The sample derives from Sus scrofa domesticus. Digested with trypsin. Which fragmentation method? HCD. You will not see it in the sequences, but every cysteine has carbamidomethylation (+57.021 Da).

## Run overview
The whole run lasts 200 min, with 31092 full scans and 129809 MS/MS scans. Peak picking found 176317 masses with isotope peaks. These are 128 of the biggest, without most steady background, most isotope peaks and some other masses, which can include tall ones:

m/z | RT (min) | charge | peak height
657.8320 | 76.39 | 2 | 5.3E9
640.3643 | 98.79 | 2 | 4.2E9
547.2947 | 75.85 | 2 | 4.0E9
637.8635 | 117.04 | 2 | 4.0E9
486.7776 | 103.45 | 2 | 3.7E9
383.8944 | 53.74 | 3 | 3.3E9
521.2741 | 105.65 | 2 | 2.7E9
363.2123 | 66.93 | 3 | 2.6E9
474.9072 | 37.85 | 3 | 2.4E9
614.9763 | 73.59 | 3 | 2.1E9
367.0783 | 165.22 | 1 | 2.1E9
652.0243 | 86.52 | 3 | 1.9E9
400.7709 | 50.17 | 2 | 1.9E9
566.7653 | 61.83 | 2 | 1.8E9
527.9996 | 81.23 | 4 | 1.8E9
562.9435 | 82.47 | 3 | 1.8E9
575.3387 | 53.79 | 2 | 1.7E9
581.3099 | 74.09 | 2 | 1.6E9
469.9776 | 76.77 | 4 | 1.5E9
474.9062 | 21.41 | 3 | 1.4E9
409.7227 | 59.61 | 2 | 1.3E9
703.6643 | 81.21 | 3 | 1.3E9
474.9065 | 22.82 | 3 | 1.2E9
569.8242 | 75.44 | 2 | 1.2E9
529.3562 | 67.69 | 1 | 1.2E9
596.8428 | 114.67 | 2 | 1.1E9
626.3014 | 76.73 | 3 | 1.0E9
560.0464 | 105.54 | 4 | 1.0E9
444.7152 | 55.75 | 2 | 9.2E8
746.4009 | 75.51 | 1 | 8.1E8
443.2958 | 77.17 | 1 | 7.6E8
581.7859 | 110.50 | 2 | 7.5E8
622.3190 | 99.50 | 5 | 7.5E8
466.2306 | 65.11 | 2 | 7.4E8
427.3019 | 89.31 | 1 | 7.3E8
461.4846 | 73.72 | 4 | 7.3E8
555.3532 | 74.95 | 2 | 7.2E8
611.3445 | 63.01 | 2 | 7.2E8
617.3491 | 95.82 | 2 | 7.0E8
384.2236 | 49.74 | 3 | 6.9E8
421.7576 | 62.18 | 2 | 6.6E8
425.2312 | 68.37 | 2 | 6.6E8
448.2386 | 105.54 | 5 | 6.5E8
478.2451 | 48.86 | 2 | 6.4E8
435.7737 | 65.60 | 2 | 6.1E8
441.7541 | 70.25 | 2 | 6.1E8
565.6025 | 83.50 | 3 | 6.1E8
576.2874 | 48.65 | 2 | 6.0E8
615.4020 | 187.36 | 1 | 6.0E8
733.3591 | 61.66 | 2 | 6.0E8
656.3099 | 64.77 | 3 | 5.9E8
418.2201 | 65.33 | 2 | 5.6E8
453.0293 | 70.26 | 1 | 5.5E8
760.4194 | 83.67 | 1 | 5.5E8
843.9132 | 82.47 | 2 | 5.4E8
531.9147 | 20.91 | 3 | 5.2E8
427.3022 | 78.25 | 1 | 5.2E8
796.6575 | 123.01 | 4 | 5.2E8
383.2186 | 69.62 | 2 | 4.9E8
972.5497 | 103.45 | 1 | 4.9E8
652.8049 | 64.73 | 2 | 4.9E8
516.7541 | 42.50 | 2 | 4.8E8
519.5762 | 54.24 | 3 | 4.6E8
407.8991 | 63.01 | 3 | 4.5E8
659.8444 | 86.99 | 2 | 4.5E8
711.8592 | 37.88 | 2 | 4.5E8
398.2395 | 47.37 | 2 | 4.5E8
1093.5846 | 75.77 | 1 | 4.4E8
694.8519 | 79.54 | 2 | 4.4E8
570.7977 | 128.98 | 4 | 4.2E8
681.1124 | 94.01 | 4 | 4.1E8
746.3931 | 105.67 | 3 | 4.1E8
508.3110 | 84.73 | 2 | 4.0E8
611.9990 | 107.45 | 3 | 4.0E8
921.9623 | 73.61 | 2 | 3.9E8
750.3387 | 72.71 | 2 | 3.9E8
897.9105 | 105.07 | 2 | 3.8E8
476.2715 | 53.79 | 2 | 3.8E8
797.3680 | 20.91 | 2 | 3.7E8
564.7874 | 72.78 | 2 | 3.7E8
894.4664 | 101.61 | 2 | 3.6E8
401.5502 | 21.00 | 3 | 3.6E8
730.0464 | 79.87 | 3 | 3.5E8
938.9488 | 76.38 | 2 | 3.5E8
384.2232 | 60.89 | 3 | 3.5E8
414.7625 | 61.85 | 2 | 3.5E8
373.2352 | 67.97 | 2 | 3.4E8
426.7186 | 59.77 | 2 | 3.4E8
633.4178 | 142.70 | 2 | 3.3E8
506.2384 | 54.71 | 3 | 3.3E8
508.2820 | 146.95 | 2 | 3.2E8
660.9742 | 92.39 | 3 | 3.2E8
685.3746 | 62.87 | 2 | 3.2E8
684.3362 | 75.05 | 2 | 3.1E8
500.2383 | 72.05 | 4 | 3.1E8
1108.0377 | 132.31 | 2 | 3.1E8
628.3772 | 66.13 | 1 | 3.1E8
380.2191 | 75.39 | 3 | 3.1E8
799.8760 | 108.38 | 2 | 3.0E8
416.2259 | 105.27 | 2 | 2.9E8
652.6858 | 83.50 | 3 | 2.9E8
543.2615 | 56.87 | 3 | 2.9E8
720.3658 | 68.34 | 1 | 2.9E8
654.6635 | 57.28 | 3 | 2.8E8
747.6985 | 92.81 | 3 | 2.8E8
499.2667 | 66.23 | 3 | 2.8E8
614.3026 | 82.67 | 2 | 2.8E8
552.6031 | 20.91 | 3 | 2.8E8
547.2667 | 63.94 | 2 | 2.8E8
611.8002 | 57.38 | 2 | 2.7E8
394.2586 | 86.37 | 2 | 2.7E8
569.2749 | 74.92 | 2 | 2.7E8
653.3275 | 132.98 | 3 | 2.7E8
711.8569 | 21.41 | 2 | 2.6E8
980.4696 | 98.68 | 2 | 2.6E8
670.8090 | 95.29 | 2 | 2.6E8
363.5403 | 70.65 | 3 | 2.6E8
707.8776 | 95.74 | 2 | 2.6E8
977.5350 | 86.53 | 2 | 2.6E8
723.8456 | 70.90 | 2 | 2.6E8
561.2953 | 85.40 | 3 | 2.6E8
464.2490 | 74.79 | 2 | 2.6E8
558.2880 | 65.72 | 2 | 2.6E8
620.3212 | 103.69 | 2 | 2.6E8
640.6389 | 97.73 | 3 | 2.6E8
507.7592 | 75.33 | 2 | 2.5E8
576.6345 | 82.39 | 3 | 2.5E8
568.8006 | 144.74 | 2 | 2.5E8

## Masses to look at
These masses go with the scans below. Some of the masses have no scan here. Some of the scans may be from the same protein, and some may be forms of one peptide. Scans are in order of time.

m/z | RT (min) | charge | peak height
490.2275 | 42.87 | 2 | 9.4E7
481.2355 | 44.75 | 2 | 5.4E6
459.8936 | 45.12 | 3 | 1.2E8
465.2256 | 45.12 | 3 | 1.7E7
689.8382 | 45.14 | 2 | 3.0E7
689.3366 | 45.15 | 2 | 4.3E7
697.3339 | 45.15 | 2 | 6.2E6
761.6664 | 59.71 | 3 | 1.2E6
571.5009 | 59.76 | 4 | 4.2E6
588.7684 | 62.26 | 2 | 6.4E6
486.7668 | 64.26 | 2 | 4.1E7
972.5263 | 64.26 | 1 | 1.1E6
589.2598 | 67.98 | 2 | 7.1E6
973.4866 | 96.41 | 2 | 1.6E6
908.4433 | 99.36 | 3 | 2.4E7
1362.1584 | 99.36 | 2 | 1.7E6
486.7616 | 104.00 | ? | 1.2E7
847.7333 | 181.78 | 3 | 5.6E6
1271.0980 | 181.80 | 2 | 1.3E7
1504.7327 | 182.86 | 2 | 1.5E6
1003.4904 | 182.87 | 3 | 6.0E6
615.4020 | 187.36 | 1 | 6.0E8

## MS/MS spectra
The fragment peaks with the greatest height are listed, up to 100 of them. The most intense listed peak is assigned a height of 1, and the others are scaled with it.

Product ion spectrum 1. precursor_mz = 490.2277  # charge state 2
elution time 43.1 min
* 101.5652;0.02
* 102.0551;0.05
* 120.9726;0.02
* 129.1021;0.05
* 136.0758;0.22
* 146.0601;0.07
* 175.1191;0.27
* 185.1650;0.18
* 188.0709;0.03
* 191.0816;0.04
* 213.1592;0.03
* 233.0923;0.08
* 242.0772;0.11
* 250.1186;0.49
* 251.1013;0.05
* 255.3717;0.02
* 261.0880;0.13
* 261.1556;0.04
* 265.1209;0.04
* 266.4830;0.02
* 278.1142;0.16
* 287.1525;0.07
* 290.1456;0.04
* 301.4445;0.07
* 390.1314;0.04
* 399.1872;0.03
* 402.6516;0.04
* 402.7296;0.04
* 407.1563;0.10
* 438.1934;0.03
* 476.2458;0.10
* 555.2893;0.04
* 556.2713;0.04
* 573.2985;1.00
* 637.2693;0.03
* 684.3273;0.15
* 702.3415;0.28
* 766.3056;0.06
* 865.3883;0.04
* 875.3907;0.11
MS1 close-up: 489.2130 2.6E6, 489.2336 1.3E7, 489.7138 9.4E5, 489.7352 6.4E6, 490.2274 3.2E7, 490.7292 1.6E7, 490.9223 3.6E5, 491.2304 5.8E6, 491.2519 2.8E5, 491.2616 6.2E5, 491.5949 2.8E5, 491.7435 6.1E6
Marked peaks: imm. E (102.0551), imm. Y (136.0758), y1 (175.1191), a2 (250.1186), b2-NH3 (261.0880), b2 (278.1142), y5^2+ (287.1525), y2 (290.1456), b3-NH3 (390.1314), int(PSVD) (399.1872), b3 (407.1563), y4 (476.2458), y5-H2O (555.2893), y5-NH3 (556.2713), y5 (573.2985), y6-H2O (684.3273), y6 (702.3415)
Candidates, best first: {"NYEPSVDR": "very strong, 99%"}

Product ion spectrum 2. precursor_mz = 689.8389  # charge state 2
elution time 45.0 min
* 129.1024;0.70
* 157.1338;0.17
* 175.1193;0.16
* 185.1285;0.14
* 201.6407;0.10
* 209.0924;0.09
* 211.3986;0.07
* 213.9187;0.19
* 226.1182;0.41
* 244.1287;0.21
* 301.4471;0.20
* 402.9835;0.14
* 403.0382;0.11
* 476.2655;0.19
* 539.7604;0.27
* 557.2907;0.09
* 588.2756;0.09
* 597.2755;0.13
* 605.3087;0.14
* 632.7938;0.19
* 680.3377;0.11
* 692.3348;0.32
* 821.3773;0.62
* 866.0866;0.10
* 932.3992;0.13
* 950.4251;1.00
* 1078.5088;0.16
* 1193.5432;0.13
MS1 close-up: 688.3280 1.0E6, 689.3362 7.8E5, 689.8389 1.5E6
Marked peaks: a2 (157.1338), y1 (175.1193), b2 (185.1285), int(DK) (244.1287), y4 (476.2655), y9^2+ (539.7604), b5 (557.2907), y5-NH3 (588.2756), y10^2+ (597.2755), y5 (605.3087), y11^2+ (632.7938), p-H2O^2+ (680.3377), y6 (692.3348), y7 (821.3773), y8-H2O (932.3992), y8 (950.4251), y9 (1078.5088), y10 (1193.5432)
Candidates, best first: {"LADKEESEVAMR picked at isotope +1": "very strong, 99%"}

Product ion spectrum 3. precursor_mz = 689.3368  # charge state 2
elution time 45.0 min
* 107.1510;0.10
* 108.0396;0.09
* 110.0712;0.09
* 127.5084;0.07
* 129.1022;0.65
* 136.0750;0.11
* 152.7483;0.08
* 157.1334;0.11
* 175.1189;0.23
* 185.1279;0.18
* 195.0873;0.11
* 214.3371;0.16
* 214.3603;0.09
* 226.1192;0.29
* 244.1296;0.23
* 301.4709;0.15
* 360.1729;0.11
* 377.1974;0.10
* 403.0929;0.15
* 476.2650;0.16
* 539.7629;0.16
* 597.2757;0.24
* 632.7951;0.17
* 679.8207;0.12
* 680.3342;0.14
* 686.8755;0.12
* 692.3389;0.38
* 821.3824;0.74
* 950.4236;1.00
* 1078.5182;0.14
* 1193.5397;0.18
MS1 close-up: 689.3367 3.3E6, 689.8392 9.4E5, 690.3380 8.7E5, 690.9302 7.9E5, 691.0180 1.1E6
Marked peaks: a2 (157.1334), y1 (175.1189), b2 (185.1279), int(DK) (244.1296), y3-NH3 (360.1729), y3 (377.1974), y4 (476.2650), y9^2+ (539.7629), y10^2+ (597.2757), y11^2+ (632.7951), p-H2O^2+ (680.3342), y6 (692.3389), y7 (821.3824), y8 (950.4236), y9 (1078.5182), y10 (1193.5397)
Candidates, best first: {"LADKEESEVAMR": "very strong, 99%"}

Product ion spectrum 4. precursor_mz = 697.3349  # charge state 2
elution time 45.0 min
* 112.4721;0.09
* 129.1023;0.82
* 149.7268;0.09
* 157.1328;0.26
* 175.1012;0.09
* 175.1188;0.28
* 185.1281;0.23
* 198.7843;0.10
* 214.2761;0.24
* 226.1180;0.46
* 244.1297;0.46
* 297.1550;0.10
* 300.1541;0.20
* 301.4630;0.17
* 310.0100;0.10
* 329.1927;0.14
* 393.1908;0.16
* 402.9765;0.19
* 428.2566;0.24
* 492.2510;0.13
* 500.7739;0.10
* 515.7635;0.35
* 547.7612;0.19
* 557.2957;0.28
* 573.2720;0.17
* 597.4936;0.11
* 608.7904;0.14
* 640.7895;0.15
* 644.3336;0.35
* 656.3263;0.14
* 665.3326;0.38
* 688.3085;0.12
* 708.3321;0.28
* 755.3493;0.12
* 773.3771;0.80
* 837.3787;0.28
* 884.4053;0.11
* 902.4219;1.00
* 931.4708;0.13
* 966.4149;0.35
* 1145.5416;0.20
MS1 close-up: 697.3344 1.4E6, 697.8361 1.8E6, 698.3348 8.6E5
Compared with scan 3, this peptide measures about 16.00 Da heavier. Shared peaks include scan 3's b2 and y1. Moved by the same mass: scan 3's y3 to 393.1908, y4 to 492.2510, y6 to 708.3321, y7 to 837.3787, y8 to 966.4149.
Marked peaks: a2 (157.1328), y1 (175.1188), b2 (185.1281), int(DK) (244.1297), b3 (300.1541), y3-CH4SO (329.1927), y3 (393.1908), b4 (428.2566), y4 (492.2510), y9-CH4SO^2+ (515.7635), y9^2+ (547.7612), b5 (557.2957), y11-CH4SO^2+ (608.7904), y11^2+ (640.7895), y6-CH4SO (644.3336), p-CH4SO^2+ (665.3326), y6 (708.3321), b7-H2O (755.3493), b7 (773.3771), y7 (837.3787), b8-H2O (884.4053), b8 (902.4219), y8 (966.4149), y10-CH4SO (1145.5416)
Candidates, best first: {"LADKEESEVAM[Oxidation]R": "very strong, 99%"}

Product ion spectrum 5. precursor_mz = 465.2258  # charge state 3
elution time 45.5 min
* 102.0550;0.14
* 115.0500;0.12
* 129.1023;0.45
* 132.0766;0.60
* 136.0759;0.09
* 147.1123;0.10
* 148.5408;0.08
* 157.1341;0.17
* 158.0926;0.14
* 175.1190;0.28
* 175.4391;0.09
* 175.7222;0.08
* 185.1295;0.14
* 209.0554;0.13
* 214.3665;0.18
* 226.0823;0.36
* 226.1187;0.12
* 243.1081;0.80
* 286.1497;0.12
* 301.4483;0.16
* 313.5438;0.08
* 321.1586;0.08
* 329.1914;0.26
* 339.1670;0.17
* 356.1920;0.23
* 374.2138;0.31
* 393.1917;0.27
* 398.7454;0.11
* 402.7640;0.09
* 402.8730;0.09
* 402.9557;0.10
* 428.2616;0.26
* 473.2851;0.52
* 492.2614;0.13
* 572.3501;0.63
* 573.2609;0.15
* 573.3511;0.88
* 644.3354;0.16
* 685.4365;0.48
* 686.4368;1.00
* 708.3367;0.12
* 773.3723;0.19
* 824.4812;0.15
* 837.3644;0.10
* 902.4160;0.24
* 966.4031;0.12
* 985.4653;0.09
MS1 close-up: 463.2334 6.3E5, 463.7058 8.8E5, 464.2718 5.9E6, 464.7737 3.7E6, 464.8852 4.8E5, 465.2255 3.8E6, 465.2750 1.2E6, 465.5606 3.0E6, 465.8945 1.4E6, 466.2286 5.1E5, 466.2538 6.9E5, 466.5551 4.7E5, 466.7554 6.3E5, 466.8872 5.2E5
Same neutral mass as scan 4, in a different charge state and at about the same time. Shared peaks include that scan's b2, b7, b8, y1, y3, y4 and y6.
Marked peaks: imm. E (102.0550), a2 (157.1341), y1-NH3 (158.0926), y1 (175.1190), b2 (185.1295), y3-CH4SO (329.1914), y3 (393.1917), y4-CH4SO (428.2616), y4 (492.2614), y6-CH4SO (644.3354), y6 (708.3367), b7 (773.3723), b8 (902.4160)
Candidates, best first: {"LADKEESEVAM[Oxidation]R": "very strong, 99%"}

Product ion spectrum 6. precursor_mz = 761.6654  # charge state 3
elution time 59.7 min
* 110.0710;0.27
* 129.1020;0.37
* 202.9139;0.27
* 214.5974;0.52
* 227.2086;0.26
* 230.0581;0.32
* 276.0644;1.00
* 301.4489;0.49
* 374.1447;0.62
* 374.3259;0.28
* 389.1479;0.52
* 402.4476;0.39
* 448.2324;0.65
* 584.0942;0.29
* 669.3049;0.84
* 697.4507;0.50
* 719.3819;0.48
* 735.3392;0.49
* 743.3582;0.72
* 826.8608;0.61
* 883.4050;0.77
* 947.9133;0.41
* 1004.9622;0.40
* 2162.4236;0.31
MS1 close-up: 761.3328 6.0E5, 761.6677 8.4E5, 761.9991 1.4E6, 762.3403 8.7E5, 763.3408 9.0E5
Marked peaks: imm. H (110.0710), b2 (276.0644), b3 (389.1479), y3 (448.2324), y11^2+ (669.3049), y6 (735.3392), y14^2+ (826.8608), y15^2+ (883.4050), y16^2+ (947.9133)
Candidates, best first: {"CDLELEAN[Deamidated]GRDHHTADLCR": "strong, 90%"}

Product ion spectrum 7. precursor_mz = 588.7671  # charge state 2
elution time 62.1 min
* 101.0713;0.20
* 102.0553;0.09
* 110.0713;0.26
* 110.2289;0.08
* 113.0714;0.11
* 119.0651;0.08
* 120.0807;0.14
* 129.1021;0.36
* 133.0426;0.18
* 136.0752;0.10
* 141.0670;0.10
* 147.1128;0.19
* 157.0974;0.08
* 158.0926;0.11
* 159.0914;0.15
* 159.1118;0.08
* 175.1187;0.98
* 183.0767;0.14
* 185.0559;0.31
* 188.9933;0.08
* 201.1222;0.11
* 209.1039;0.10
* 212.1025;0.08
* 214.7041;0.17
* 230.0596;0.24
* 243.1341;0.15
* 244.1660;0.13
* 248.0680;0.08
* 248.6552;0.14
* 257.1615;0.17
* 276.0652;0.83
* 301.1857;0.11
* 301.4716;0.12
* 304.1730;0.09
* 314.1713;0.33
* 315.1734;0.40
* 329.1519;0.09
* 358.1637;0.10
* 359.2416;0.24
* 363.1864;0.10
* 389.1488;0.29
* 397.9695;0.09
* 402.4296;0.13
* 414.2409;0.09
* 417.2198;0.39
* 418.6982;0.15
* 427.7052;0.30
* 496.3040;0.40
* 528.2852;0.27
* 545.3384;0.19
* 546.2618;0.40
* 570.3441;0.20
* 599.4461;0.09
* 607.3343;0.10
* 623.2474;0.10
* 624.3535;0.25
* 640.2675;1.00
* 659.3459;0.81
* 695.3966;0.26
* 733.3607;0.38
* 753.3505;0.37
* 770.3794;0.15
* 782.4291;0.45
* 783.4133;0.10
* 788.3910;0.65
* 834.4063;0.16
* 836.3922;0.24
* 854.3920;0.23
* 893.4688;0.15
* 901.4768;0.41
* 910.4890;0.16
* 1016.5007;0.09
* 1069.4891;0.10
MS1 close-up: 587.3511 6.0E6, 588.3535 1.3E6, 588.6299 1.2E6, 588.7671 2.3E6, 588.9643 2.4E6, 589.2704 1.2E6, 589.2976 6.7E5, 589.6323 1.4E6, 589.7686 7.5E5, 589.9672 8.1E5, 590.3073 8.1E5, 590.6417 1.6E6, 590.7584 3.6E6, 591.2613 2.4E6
Marked peaks: imm. E (102.0553), a1 (133.0426), y1-NH3 (158.0926), y1 (175.1187), a2 (248.0680), b2 (276.0652), int(LEA) (314.1713), int(DLE) (358.1637), b3 (389.1488), y4 (417.2198), y5 (546.2618), y6 (659.3459), y7-H2O (770.3794), y7 (788.3910), y8 (901.4768), y9 (1016.5007)
Candidates, best first: {"CDLELEANGR": "very strong, 99%"}

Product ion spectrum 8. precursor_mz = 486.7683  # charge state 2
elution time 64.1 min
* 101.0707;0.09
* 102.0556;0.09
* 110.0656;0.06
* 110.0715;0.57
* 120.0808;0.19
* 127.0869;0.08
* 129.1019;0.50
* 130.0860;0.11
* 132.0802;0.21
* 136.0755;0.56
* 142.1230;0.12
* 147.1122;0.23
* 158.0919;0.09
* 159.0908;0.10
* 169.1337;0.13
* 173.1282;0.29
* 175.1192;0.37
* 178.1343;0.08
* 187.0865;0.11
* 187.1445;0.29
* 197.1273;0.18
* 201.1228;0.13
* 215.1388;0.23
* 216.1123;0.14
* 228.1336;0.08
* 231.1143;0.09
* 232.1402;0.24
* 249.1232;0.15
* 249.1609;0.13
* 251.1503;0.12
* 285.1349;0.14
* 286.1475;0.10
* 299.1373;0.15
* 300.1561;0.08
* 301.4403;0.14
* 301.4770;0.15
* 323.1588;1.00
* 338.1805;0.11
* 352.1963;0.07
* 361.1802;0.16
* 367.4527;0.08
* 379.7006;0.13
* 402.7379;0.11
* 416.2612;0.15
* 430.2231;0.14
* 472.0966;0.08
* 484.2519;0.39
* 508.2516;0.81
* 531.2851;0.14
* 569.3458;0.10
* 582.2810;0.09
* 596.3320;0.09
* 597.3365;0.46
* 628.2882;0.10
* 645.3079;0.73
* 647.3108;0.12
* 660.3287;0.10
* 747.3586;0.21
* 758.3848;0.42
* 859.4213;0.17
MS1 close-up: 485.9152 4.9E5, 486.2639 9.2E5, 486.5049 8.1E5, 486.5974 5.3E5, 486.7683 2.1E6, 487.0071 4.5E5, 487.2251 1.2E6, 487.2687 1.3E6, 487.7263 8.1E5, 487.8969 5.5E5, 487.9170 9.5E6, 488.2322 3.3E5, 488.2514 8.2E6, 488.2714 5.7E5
Marked peaks: imm. E (102.0556), imm. H (110.0715), imm. F (120.0808), y1-NH3 (158.0919), y1 (175.1192), a2 (187.1445), b2-H2O (197.1273), b2 (215.1388), y2 (232.1402), int(LH) (251.1503), int(HF) (285.1349), y5^2+ (323.1588), int(TLH) (352.1963), y3 (361.1802), y6^2+ (379.7006), y7^2+ (430.2231), y4 (508.2516), y5-NH3 (628.2882), y5 (645.3079), y6 (758.3848)
Candidates, best first: {"LTLHFEGR": "very strong, 99%"}
Looks chimeric with: TRPELISEDIQR (3+, m/z 486.26): y3 (416.2612), b4 (484.2519), y4 (531.2851), b5 (597.3365), y5 (660.3287), y6 (747.3586)

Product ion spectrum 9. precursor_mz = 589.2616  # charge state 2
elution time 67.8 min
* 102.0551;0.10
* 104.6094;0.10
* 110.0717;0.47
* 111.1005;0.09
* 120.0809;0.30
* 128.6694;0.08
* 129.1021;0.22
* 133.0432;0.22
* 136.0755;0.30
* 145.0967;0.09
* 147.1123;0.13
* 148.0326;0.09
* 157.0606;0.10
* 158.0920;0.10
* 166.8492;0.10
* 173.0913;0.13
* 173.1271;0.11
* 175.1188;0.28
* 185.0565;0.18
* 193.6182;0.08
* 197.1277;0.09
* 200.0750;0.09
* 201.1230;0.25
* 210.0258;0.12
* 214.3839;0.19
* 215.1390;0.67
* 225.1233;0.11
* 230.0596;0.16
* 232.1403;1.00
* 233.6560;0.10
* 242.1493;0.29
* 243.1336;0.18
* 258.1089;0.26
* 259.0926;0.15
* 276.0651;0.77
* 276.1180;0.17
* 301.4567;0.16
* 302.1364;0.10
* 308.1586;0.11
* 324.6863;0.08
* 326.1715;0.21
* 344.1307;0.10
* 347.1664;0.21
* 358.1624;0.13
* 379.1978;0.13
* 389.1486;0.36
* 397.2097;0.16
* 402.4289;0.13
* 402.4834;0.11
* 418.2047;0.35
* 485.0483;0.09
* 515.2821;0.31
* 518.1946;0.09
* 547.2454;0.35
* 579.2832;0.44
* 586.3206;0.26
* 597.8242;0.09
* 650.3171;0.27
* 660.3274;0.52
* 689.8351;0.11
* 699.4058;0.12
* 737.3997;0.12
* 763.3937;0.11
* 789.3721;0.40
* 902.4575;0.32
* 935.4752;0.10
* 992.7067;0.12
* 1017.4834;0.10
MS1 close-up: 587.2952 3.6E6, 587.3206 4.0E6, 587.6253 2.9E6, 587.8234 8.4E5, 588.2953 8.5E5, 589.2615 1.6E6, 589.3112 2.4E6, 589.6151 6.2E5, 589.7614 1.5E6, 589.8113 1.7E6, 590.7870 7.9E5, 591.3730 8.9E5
Compared with scan 7, this peptide measures about 0.99 Da heavier. Recurring here: that scan's b2, b3 and y1. Moved by the same mass: that scan's y4 to 418.2047, y5 to 547.2454, y6 to 660.3274, y7 to 789.3721, y8 to 902.4575.
Marked peaks: imm. E (102.0551), a1 (133.0432), y1-NH3 (158.0920), y1 (175.1188), y2 (232.1403), b2 (276.0651), y3 (347.1664), int(DLE) (358.1624), b3 (389.1486), y4 (418.2047), b4 (518.1946), y5 (547.2454), y6 (660.3274), y7 (789.3721), y8 (902.4575), y9 (1017.4834)
Candidates, best first: {"CDLELEAN[Deamidated]GR": "very strong, 99%"}

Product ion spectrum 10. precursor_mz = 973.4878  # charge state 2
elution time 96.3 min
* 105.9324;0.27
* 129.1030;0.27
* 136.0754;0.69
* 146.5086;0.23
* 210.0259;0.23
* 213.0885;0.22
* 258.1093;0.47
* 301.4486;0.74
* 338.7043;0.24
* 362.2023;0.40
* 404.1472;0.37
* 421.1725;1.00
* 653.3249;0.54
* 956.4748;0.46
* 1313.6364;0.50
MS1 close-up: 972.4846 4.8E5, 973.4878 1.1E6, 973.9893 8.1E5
Marked peaks: y1-H2O (129.1030), imm. Y (136.0754), b2 (258.1093), y4 (362.2023), b3-NH3 (404.1472), b3 (421.1725), y6 (653.3249), y9 (956.4748), y12 (1313.6364)
Candidates, best first: {"QEYVLTQQGFVYQGSAK": "strong, 90%"}

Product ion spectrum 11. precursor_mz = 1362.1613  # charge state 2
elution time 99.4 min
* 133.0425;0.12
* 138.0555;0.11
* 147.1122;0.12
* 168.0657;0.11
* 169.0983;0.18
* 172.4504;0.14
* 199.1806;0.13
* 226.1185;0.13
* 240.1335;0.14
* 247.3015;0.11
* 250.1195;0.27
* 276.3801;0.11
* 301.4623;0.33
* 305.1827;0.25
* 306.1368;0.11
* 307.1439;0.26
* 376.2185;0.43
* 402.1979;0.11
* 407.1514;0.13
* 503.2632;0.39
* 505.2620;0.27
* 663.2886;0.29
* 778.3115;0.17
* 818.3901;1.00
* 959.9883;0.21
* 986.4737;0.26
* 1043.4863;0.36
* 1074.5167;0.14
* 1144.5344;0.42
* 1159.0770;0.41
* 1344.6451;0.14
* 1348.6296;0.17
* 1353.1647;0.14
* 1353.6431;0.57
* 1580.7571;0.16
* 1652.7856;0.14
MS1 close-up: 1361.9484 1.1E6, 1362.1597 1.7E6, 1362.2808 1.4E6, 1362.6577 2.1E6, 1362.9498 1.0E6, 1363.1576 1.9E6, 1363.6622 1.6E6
Marked peaks: y1 (147.1122), int(PA) (169.0983), int(GPA) (226.1185), a2 (250.1195), y3 (305.1827), y4 (376.2185), b3 (407.1514), y5 (505.2620), y8 (818.3901), y19^2+ (959.9883), y10 (986.4737), y11 (1043.4863), b9 (1074.5167), y12 (1144.5344), y23^2+ (1159.0770), p-H2O^2+ (1353.1647), p-NH3^2+ (1353.6431)
Candidates, best first: {"NYEPSVDRLTFSAVTGPAPSEEAGTK": "strong, 90%"}

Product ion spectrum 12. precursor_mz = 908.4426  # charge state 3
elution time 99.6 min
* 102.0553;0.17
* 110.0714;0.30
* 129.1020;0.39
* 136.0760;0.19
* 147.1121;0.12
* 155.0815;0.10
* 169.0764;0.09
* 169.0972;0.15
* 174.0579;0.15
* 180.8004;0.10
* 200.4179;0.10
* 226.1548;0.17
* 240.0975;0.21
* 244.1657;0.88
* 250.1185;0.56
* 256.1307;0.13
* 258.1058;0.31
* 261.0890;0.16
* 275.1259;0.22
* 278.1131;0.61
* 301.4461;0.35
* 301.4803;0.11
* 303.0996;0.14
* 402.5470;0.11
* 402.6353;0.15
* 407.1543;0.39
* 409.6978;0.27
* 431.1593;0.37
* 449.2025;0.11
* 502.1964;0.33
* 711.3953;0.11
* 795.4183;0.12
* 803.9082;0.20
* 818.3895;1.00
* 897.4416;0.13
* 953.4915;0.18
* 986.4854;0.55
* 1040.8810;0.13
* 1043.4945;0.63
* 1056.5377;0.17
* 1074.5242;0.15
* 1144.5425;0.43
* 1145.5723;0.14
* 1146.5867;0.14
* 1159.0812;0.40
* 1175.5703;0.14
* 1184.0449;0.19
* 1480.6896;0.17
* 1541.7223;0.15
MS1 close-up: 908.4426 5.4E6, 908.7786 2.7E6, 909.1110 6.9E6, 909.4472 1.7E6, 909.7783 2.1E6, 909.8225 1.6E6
The same neutral mass as scan 11, in a different charge state and at about the same time. Recurring here: scan 11's b3, b9, y1, y8, y10, y11, y12 and y23^2+.
Marked peaks: imm. E (102.0553), y1-H2O (129.1020), imm. Y (136.0760), y1 (147.1121), int(GP) (155.0815), int(PA) (169.0972), int(EAG-H2O) (240.0975), a2 (250.1185), int(TGP) (256.1307), int(EAG) (258.1058), b2-NH3 (261.0890), b2 (278.1131), b3 (407.1543), y8^2+ (409.6978), y8 (818.3895), y10 (986.4854), y11 (1043.4945), b9 (1074.5242), y12 (1144.5425), y23^2+ (1159.0812), b10 (1175.5703), b13 (1480.6896)
Candidates, best first: {"NYEPSVDRLTFSAVTGPAPSEEAGTK": "strong, 90%"}

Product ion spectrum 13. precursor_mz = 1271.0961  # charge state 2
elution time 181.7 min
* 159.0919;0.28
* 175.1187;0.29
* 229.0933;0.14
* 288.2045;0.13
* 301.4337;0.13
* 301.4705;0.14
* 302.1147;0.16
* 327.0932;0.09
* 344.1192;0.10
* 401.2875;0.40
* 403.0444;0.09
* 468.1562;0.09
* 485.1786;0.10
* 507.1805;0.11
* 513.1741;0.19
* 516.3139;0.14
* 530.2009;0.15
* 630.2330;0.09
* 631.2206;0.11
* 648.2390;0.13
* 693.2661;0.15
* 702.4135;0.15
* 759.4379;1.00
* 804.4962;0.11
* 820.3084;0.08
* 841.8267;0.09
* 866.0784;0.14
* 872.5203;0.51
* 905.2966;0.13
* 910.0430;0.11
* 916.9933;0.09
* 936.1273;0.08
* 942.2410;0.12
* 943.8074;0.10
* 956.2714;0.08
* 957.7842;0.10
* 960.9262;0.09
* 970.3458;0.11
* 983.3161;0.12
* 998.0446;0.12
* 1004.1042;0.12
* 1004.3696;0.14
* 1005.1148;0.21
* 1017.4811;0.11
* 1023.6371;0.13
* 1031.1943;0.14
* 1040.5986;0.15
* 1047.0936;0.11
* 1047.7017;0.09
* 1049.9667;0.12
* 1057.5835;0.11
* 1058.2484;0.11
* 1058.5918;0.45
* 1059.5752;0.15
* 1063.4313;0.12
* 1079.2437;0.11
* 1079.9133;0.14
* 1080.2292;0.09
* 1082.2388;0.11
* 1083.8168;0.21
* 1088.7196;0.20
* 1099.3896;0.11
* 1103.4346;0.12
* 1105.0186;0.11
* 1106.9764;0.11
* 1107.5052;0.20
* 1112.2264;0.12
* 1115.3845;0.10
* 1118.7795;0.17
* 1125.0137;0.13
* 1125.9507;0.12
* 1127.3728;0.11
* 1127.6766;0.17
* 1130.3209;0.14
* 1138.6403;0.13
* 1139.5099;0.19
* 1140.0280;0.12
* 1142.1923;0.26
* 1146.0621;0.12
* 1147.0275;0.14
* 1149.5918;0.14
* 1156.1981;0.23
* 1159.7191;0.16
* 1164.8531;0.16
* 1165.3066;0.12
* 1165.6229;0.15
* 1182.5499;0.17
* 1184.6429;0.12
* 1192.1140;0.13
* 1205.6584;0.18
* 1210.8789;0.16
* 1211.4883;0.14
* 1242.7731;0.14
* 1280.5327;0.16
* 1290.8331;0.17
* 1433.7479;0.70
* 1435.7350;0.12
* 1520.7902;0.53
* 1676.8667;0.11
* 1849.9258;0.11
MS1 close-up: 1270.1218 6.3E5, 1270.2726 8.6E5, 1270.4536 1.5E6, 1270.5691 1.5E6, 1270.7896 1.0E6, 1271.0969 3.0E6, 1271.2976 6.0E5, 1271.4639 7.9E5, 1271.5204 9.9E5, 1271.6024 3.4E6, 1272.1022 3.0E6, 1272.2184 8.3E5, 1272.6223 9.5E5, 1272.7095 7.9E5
Marked peaks: imm. W (159.0919), y1 (175.1187), y2 (288.2045), b2 (302.1147), int(DNN) (344.1192), y3 (401.2875), int(DNNY) (507.1805), b4-NH3 (513.1741), y4 (516.3139), b4 (530.2009), b5 (693.2661), y6 (702.4135), y7 (759.4379), y8 (872.5203), b8-NH3 (905.2966), b9-NH3 (1004.3696), y9-H2O (1040.5986), y9 (1058.5918), y10 (1205.6584), y12 (1433.7479), y13 (1520.7902), y15 (1676.8667)
Candidates, best first: {"WDNNYGDGVSPMFWIGSVDILR": "very strong, 99%"}

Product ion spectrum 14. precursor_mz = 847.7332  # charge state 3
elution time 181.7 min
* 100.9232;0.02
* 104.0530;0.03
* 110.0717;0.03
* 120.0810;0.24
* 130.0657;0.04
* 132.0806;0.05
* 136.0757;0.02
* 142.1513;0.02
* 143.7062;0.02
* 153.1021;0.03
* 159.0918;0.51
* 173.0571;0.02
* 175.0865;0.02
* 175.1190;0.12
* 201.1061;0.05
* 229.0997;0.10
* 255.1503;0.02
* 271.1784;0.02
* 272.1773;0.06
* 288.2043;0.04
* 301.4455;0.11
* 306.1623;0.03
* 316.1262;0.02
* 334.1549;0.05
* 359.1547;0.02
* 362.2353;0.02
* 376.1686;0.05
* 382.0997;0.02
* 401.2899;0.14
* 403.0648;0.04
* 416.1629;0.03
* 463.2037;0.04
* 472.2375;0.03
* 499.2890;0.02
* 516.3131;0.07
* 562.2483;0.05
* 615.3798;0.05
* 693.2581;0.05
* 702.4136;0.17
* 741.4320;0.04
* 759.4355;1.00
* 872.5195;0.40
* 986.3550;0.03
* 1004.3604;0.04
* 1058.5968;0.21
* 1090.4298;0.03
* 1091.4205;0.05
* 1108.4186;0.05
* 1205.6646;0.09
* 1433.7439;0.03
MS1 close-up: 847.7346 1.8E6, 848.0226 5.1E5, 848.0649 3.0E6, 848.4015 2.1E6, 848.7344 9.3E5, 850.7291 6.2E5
The same neutral mass as scan 13, in a different charge state and at about the same time. Recurring here: scan 13's y3, y4, y6, y7, y8, y9, y10 and y12.
Marked peaks: imm. M (104.0530), imm. F (120.0810), imm. Y (136.0757), imm. W (159.0918), int(GD) (173.0571), y1 (175.1190), int(PM-CO) (201.1061), int(PM) (229.0997), y2-NH3 (271.1784), y2 (288.2043), int(FW-CO) (306.1623), int(FW) (334.1549), int(DGVS) (359.1547), int(PMF) (376.1686), y3 (401.2899), int(SPMF) (463.2037), y4-NH3 (499.2890), y4 (516.3131), int(PMFW) (562.2483), y5 (615.3798), b5 (693.2581), y6 (702.4136), y7-H2O (741.4320), y7 (759.4355), y8 (872.5195), b9-NH3 (1004.3604), y9 (1058.5968), b10-H2O (1090.4298), b10 (1108.4186), y10 (1205.6646), y12 (1433.7439)
Candidates, best first: {"WDNNYGDGVSPMFWIGSVDILR": "very strong, 99%"}

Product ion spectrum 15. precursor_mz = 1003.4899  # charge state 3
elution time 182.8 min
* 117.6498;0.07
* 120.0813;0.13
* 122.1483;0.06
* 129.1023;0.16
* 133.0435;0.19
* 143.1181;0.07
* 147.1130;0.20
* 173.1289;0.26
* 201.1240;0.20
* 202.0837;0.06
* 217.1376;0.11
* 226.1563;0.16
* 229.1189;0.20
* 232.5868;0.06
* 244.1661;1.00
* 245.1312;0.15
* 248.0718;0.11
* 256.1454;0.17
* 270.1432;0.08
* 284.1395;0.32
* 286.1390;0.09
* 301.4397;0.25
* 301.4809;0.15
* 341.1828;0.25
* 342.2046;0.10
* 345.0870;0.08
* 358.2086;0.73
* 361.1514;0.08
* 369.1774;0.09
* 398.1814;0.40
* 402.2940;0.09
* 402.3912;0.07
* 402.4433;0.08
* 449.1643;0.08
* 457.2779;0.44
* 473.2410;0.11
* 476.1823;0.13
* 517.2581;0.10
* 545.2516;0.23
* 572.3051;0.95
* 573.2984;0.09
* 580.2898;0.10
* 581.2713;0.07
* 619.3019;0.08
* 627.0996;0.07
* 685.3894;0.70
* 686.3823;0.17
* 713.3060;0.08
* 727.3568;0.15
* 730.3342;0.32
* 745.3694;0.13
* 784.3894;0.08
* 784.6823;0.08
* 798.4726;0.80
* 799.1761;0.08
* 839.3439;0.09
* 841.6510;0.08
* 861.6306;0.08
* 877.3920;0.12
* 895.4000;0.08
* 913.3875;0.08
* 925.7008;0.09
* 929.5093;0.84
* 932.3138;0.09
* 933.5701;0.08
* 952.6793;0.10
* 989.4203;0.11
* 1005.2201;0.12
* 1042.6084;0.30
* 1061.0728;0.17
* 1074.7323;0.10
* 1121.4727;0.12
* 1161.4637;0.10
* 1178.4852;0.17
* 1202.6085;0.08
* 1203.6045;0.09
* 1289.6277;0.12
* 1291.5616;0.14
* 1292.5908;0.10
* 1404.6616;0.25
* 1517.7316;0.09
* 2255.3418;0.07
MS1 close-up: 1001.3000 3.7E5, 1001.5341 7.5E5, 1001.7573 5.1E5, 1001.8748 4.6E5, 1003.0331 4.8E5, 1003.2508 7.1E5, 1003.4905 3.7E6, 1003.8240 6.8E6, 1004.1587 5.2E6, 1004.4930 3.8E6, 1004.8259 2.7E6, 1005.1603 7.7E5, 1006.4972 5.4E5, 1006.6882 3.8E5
Marked peaks: imm. F (120.0813), y1-H2O (129.1023), imm. C(cam) (133.0435), y1 (147.1130), a2 (173.1289), b2 (201.1240), int(LM-CO) (217.1376), y2-H2O (226.1563), int(LD) (229.1189), y2 (244.1661), int(LM) (245.1312), int(SC) (248.0718), int(PW-CO) (256.1454), int(PW) (284.1395), int(DGI) (286.1390), y3-NH3 (341.1828), int(ILD) (342.2046), y3 (358.2086), int(PWN) (398.1814), int(FEDG) (449.1643), y4 (457.2779), int(MLLD) (473.2410), int(LDSC) (476.1823), int(PWNF) (545.2516), y5 (572.3051), b5-H2O (580.2898), b5-NH3 (581.2713), y6 (685.3894), b6-H2O (727.3568), int(PWNFGQ) (730.3342), b6 (745.3694), y7 (798.4726), y8 (929.5093), y9 (1042.6084)
Candidates, best first: {"SIPWNFGQFEDGILDSCLMLLDVNPK": "very strong, 99%"}

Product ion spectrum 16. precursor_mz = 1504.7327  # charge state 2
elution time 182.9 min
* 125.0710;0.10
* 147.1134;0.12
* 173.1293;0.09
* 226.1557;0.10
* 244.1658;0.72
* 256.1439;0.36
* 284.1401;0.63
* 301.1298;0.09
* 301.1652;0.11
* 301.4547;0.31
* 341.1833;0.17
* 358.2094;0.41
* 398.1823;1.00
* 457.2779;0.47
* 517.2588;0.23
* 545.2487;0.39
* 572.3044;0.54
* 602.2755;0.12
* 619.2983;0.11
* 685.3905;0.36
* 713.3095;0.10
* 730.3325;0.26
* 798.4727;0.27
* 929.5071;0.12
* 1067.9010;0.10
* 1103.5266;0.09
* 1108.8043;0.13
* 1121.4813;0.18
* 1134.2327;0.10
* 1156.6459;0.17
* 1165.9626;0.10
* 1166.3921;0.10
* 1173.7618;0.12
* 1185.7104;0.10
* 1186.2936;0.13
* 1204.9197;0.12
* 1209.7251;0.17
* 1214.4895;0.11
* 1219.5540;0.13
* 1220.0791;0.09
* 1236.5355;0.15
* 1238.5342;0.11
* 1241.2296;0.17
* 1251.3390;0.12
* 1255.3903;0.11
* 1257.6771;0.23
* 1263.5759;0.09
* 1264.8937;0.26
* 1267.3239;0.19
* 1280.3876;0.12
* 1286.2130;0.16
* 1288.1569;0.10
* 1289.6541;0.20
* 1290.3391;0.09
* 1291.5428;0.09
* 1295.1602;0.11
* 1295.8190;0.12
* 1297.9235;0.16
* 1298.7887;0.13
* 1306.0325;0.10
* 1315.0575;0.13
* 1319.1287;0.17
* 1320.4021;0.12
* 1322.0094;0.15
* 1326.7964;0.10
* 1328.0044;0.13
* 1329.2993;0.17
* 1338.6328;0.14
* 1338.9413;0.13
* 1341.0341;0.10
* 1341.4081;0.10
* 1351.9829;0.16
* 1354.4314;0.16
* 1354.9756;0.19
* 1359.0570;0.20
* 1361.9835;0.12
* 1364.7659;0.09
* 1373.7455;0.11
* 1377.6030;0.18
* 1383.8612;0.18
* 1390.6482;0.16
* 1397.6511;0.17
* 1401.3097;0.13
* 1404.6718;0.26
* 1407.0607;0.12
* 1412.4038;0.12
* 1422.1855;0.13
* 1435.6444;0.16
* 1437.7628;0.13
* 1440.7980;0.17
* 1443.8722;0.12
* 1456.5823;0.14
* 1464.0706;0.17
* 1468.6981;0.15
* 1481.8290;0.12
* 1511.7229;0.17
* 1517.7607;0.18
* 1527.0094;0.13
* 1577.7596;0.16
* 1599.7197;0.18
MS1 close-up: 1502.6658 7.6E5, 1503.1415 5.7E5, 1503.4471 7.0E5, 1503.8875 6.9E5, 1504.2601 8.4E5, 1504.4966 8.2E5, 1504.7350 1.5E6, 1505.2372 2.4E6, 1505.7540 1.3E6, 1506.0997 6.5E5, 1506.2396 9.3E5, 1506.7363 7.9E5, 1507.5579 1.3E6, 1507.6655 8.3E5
Same neutral mass as scan 15, at another charge and at about the same time. Shared peaks include scan 15's y1, y2, y3, y4, y5, y6, y7 and y8.
Marked peaks: y1 (147.1134), a2 (173.1293), y2-H2O (226.1557), y2 (244.1658), y3-NH3 (341.1833), y3 (358.2094), int(PWN) (398.1823), y4 (457.2779), int(PWNF) (545.2487), y5 (572.3044), int(PWNFG) (602.2755), y6 (685.3905), int(PWNFGQ) (730.3325), y7 (798.4727), y8 (929.5071), y11 (1289.6541), y12 (1404.6718), y13 (1517.7607)
Candidates, best first: {"SIPWNFGQFEDGILDSCLMLLDVNPK": "strong, 90%"}

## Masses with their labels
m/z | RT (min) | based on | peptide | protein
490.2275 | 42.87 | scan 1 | NYEPSVDR | TGM2
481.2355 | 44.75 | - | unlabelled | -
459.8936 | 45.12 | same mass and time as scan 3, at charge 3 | LADKEESEVAMR | TGM2
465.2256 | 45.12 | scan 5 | LADKEESEVAM[Oxidation]R | TGM2
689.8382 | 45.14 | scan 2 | LADKEESEVAMR picked at isotope +1 | TGM2
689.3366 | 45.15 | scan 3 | LADKEESEVAMR | TGM2
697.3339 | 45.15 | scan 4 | LADKEESEVAM[Oxidation]R | TGM2
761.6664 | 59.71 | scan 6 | CDLELEAN[Deamidated]GRDHHTADLCR | TGM2
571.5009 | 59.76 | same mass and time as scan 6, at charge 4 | CDLELEAN[Deamidated]GRDHHTADLCR | TGM2
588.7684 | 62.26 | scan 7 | CDLELEANGR | TGM2
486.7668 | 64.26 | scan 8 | LTLHFEGR | TGM2
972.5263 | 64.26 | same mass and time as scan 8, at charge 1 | LTLHFEGR | TGM2
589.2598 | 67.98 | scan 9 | CDLELEAN[Deamidated]GR | TGM2
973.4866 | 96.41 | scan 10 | QEYVLTQQGFVYQGSAK | TGM2
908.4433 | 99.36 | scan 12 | NYEPSVDRLTFSAVTGPAPSEEAGTK | TGM2
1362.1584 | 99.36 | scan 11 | NYEPSVDRLTFSAVTGPAPSEEAGTK | TGM2
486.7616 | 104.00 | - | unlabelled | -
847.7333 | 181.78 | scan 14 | WDNNYGDGVSPMFWIGSVDILR | TGM2
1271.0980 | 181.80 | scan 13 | WDNNYGDGVSPMFWIGSVDILR | TGM2
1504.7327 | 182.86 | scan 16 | SIPWNFGQFEDGILDSCLMLLDVNPK | TGM2
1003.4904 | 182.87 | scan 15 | SIPWNFGQFEDGILDSCLMLLDVNPK | TGM2
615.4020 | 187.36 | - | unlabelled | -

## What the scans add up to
- Scans 1, 2, 3, 4, 5, 6, 7, 8, 9, 10, 11, 12, 13, 14, 15 and 16: 9 peptides of Protein-glutamine gamma-glutamyltransferase 2 (TGM2, A0A0B8RZZ6). These scans cover residues 10-28, 41-74, 157-173, 177-202, 241-262 and 465-476 of its 687 residues.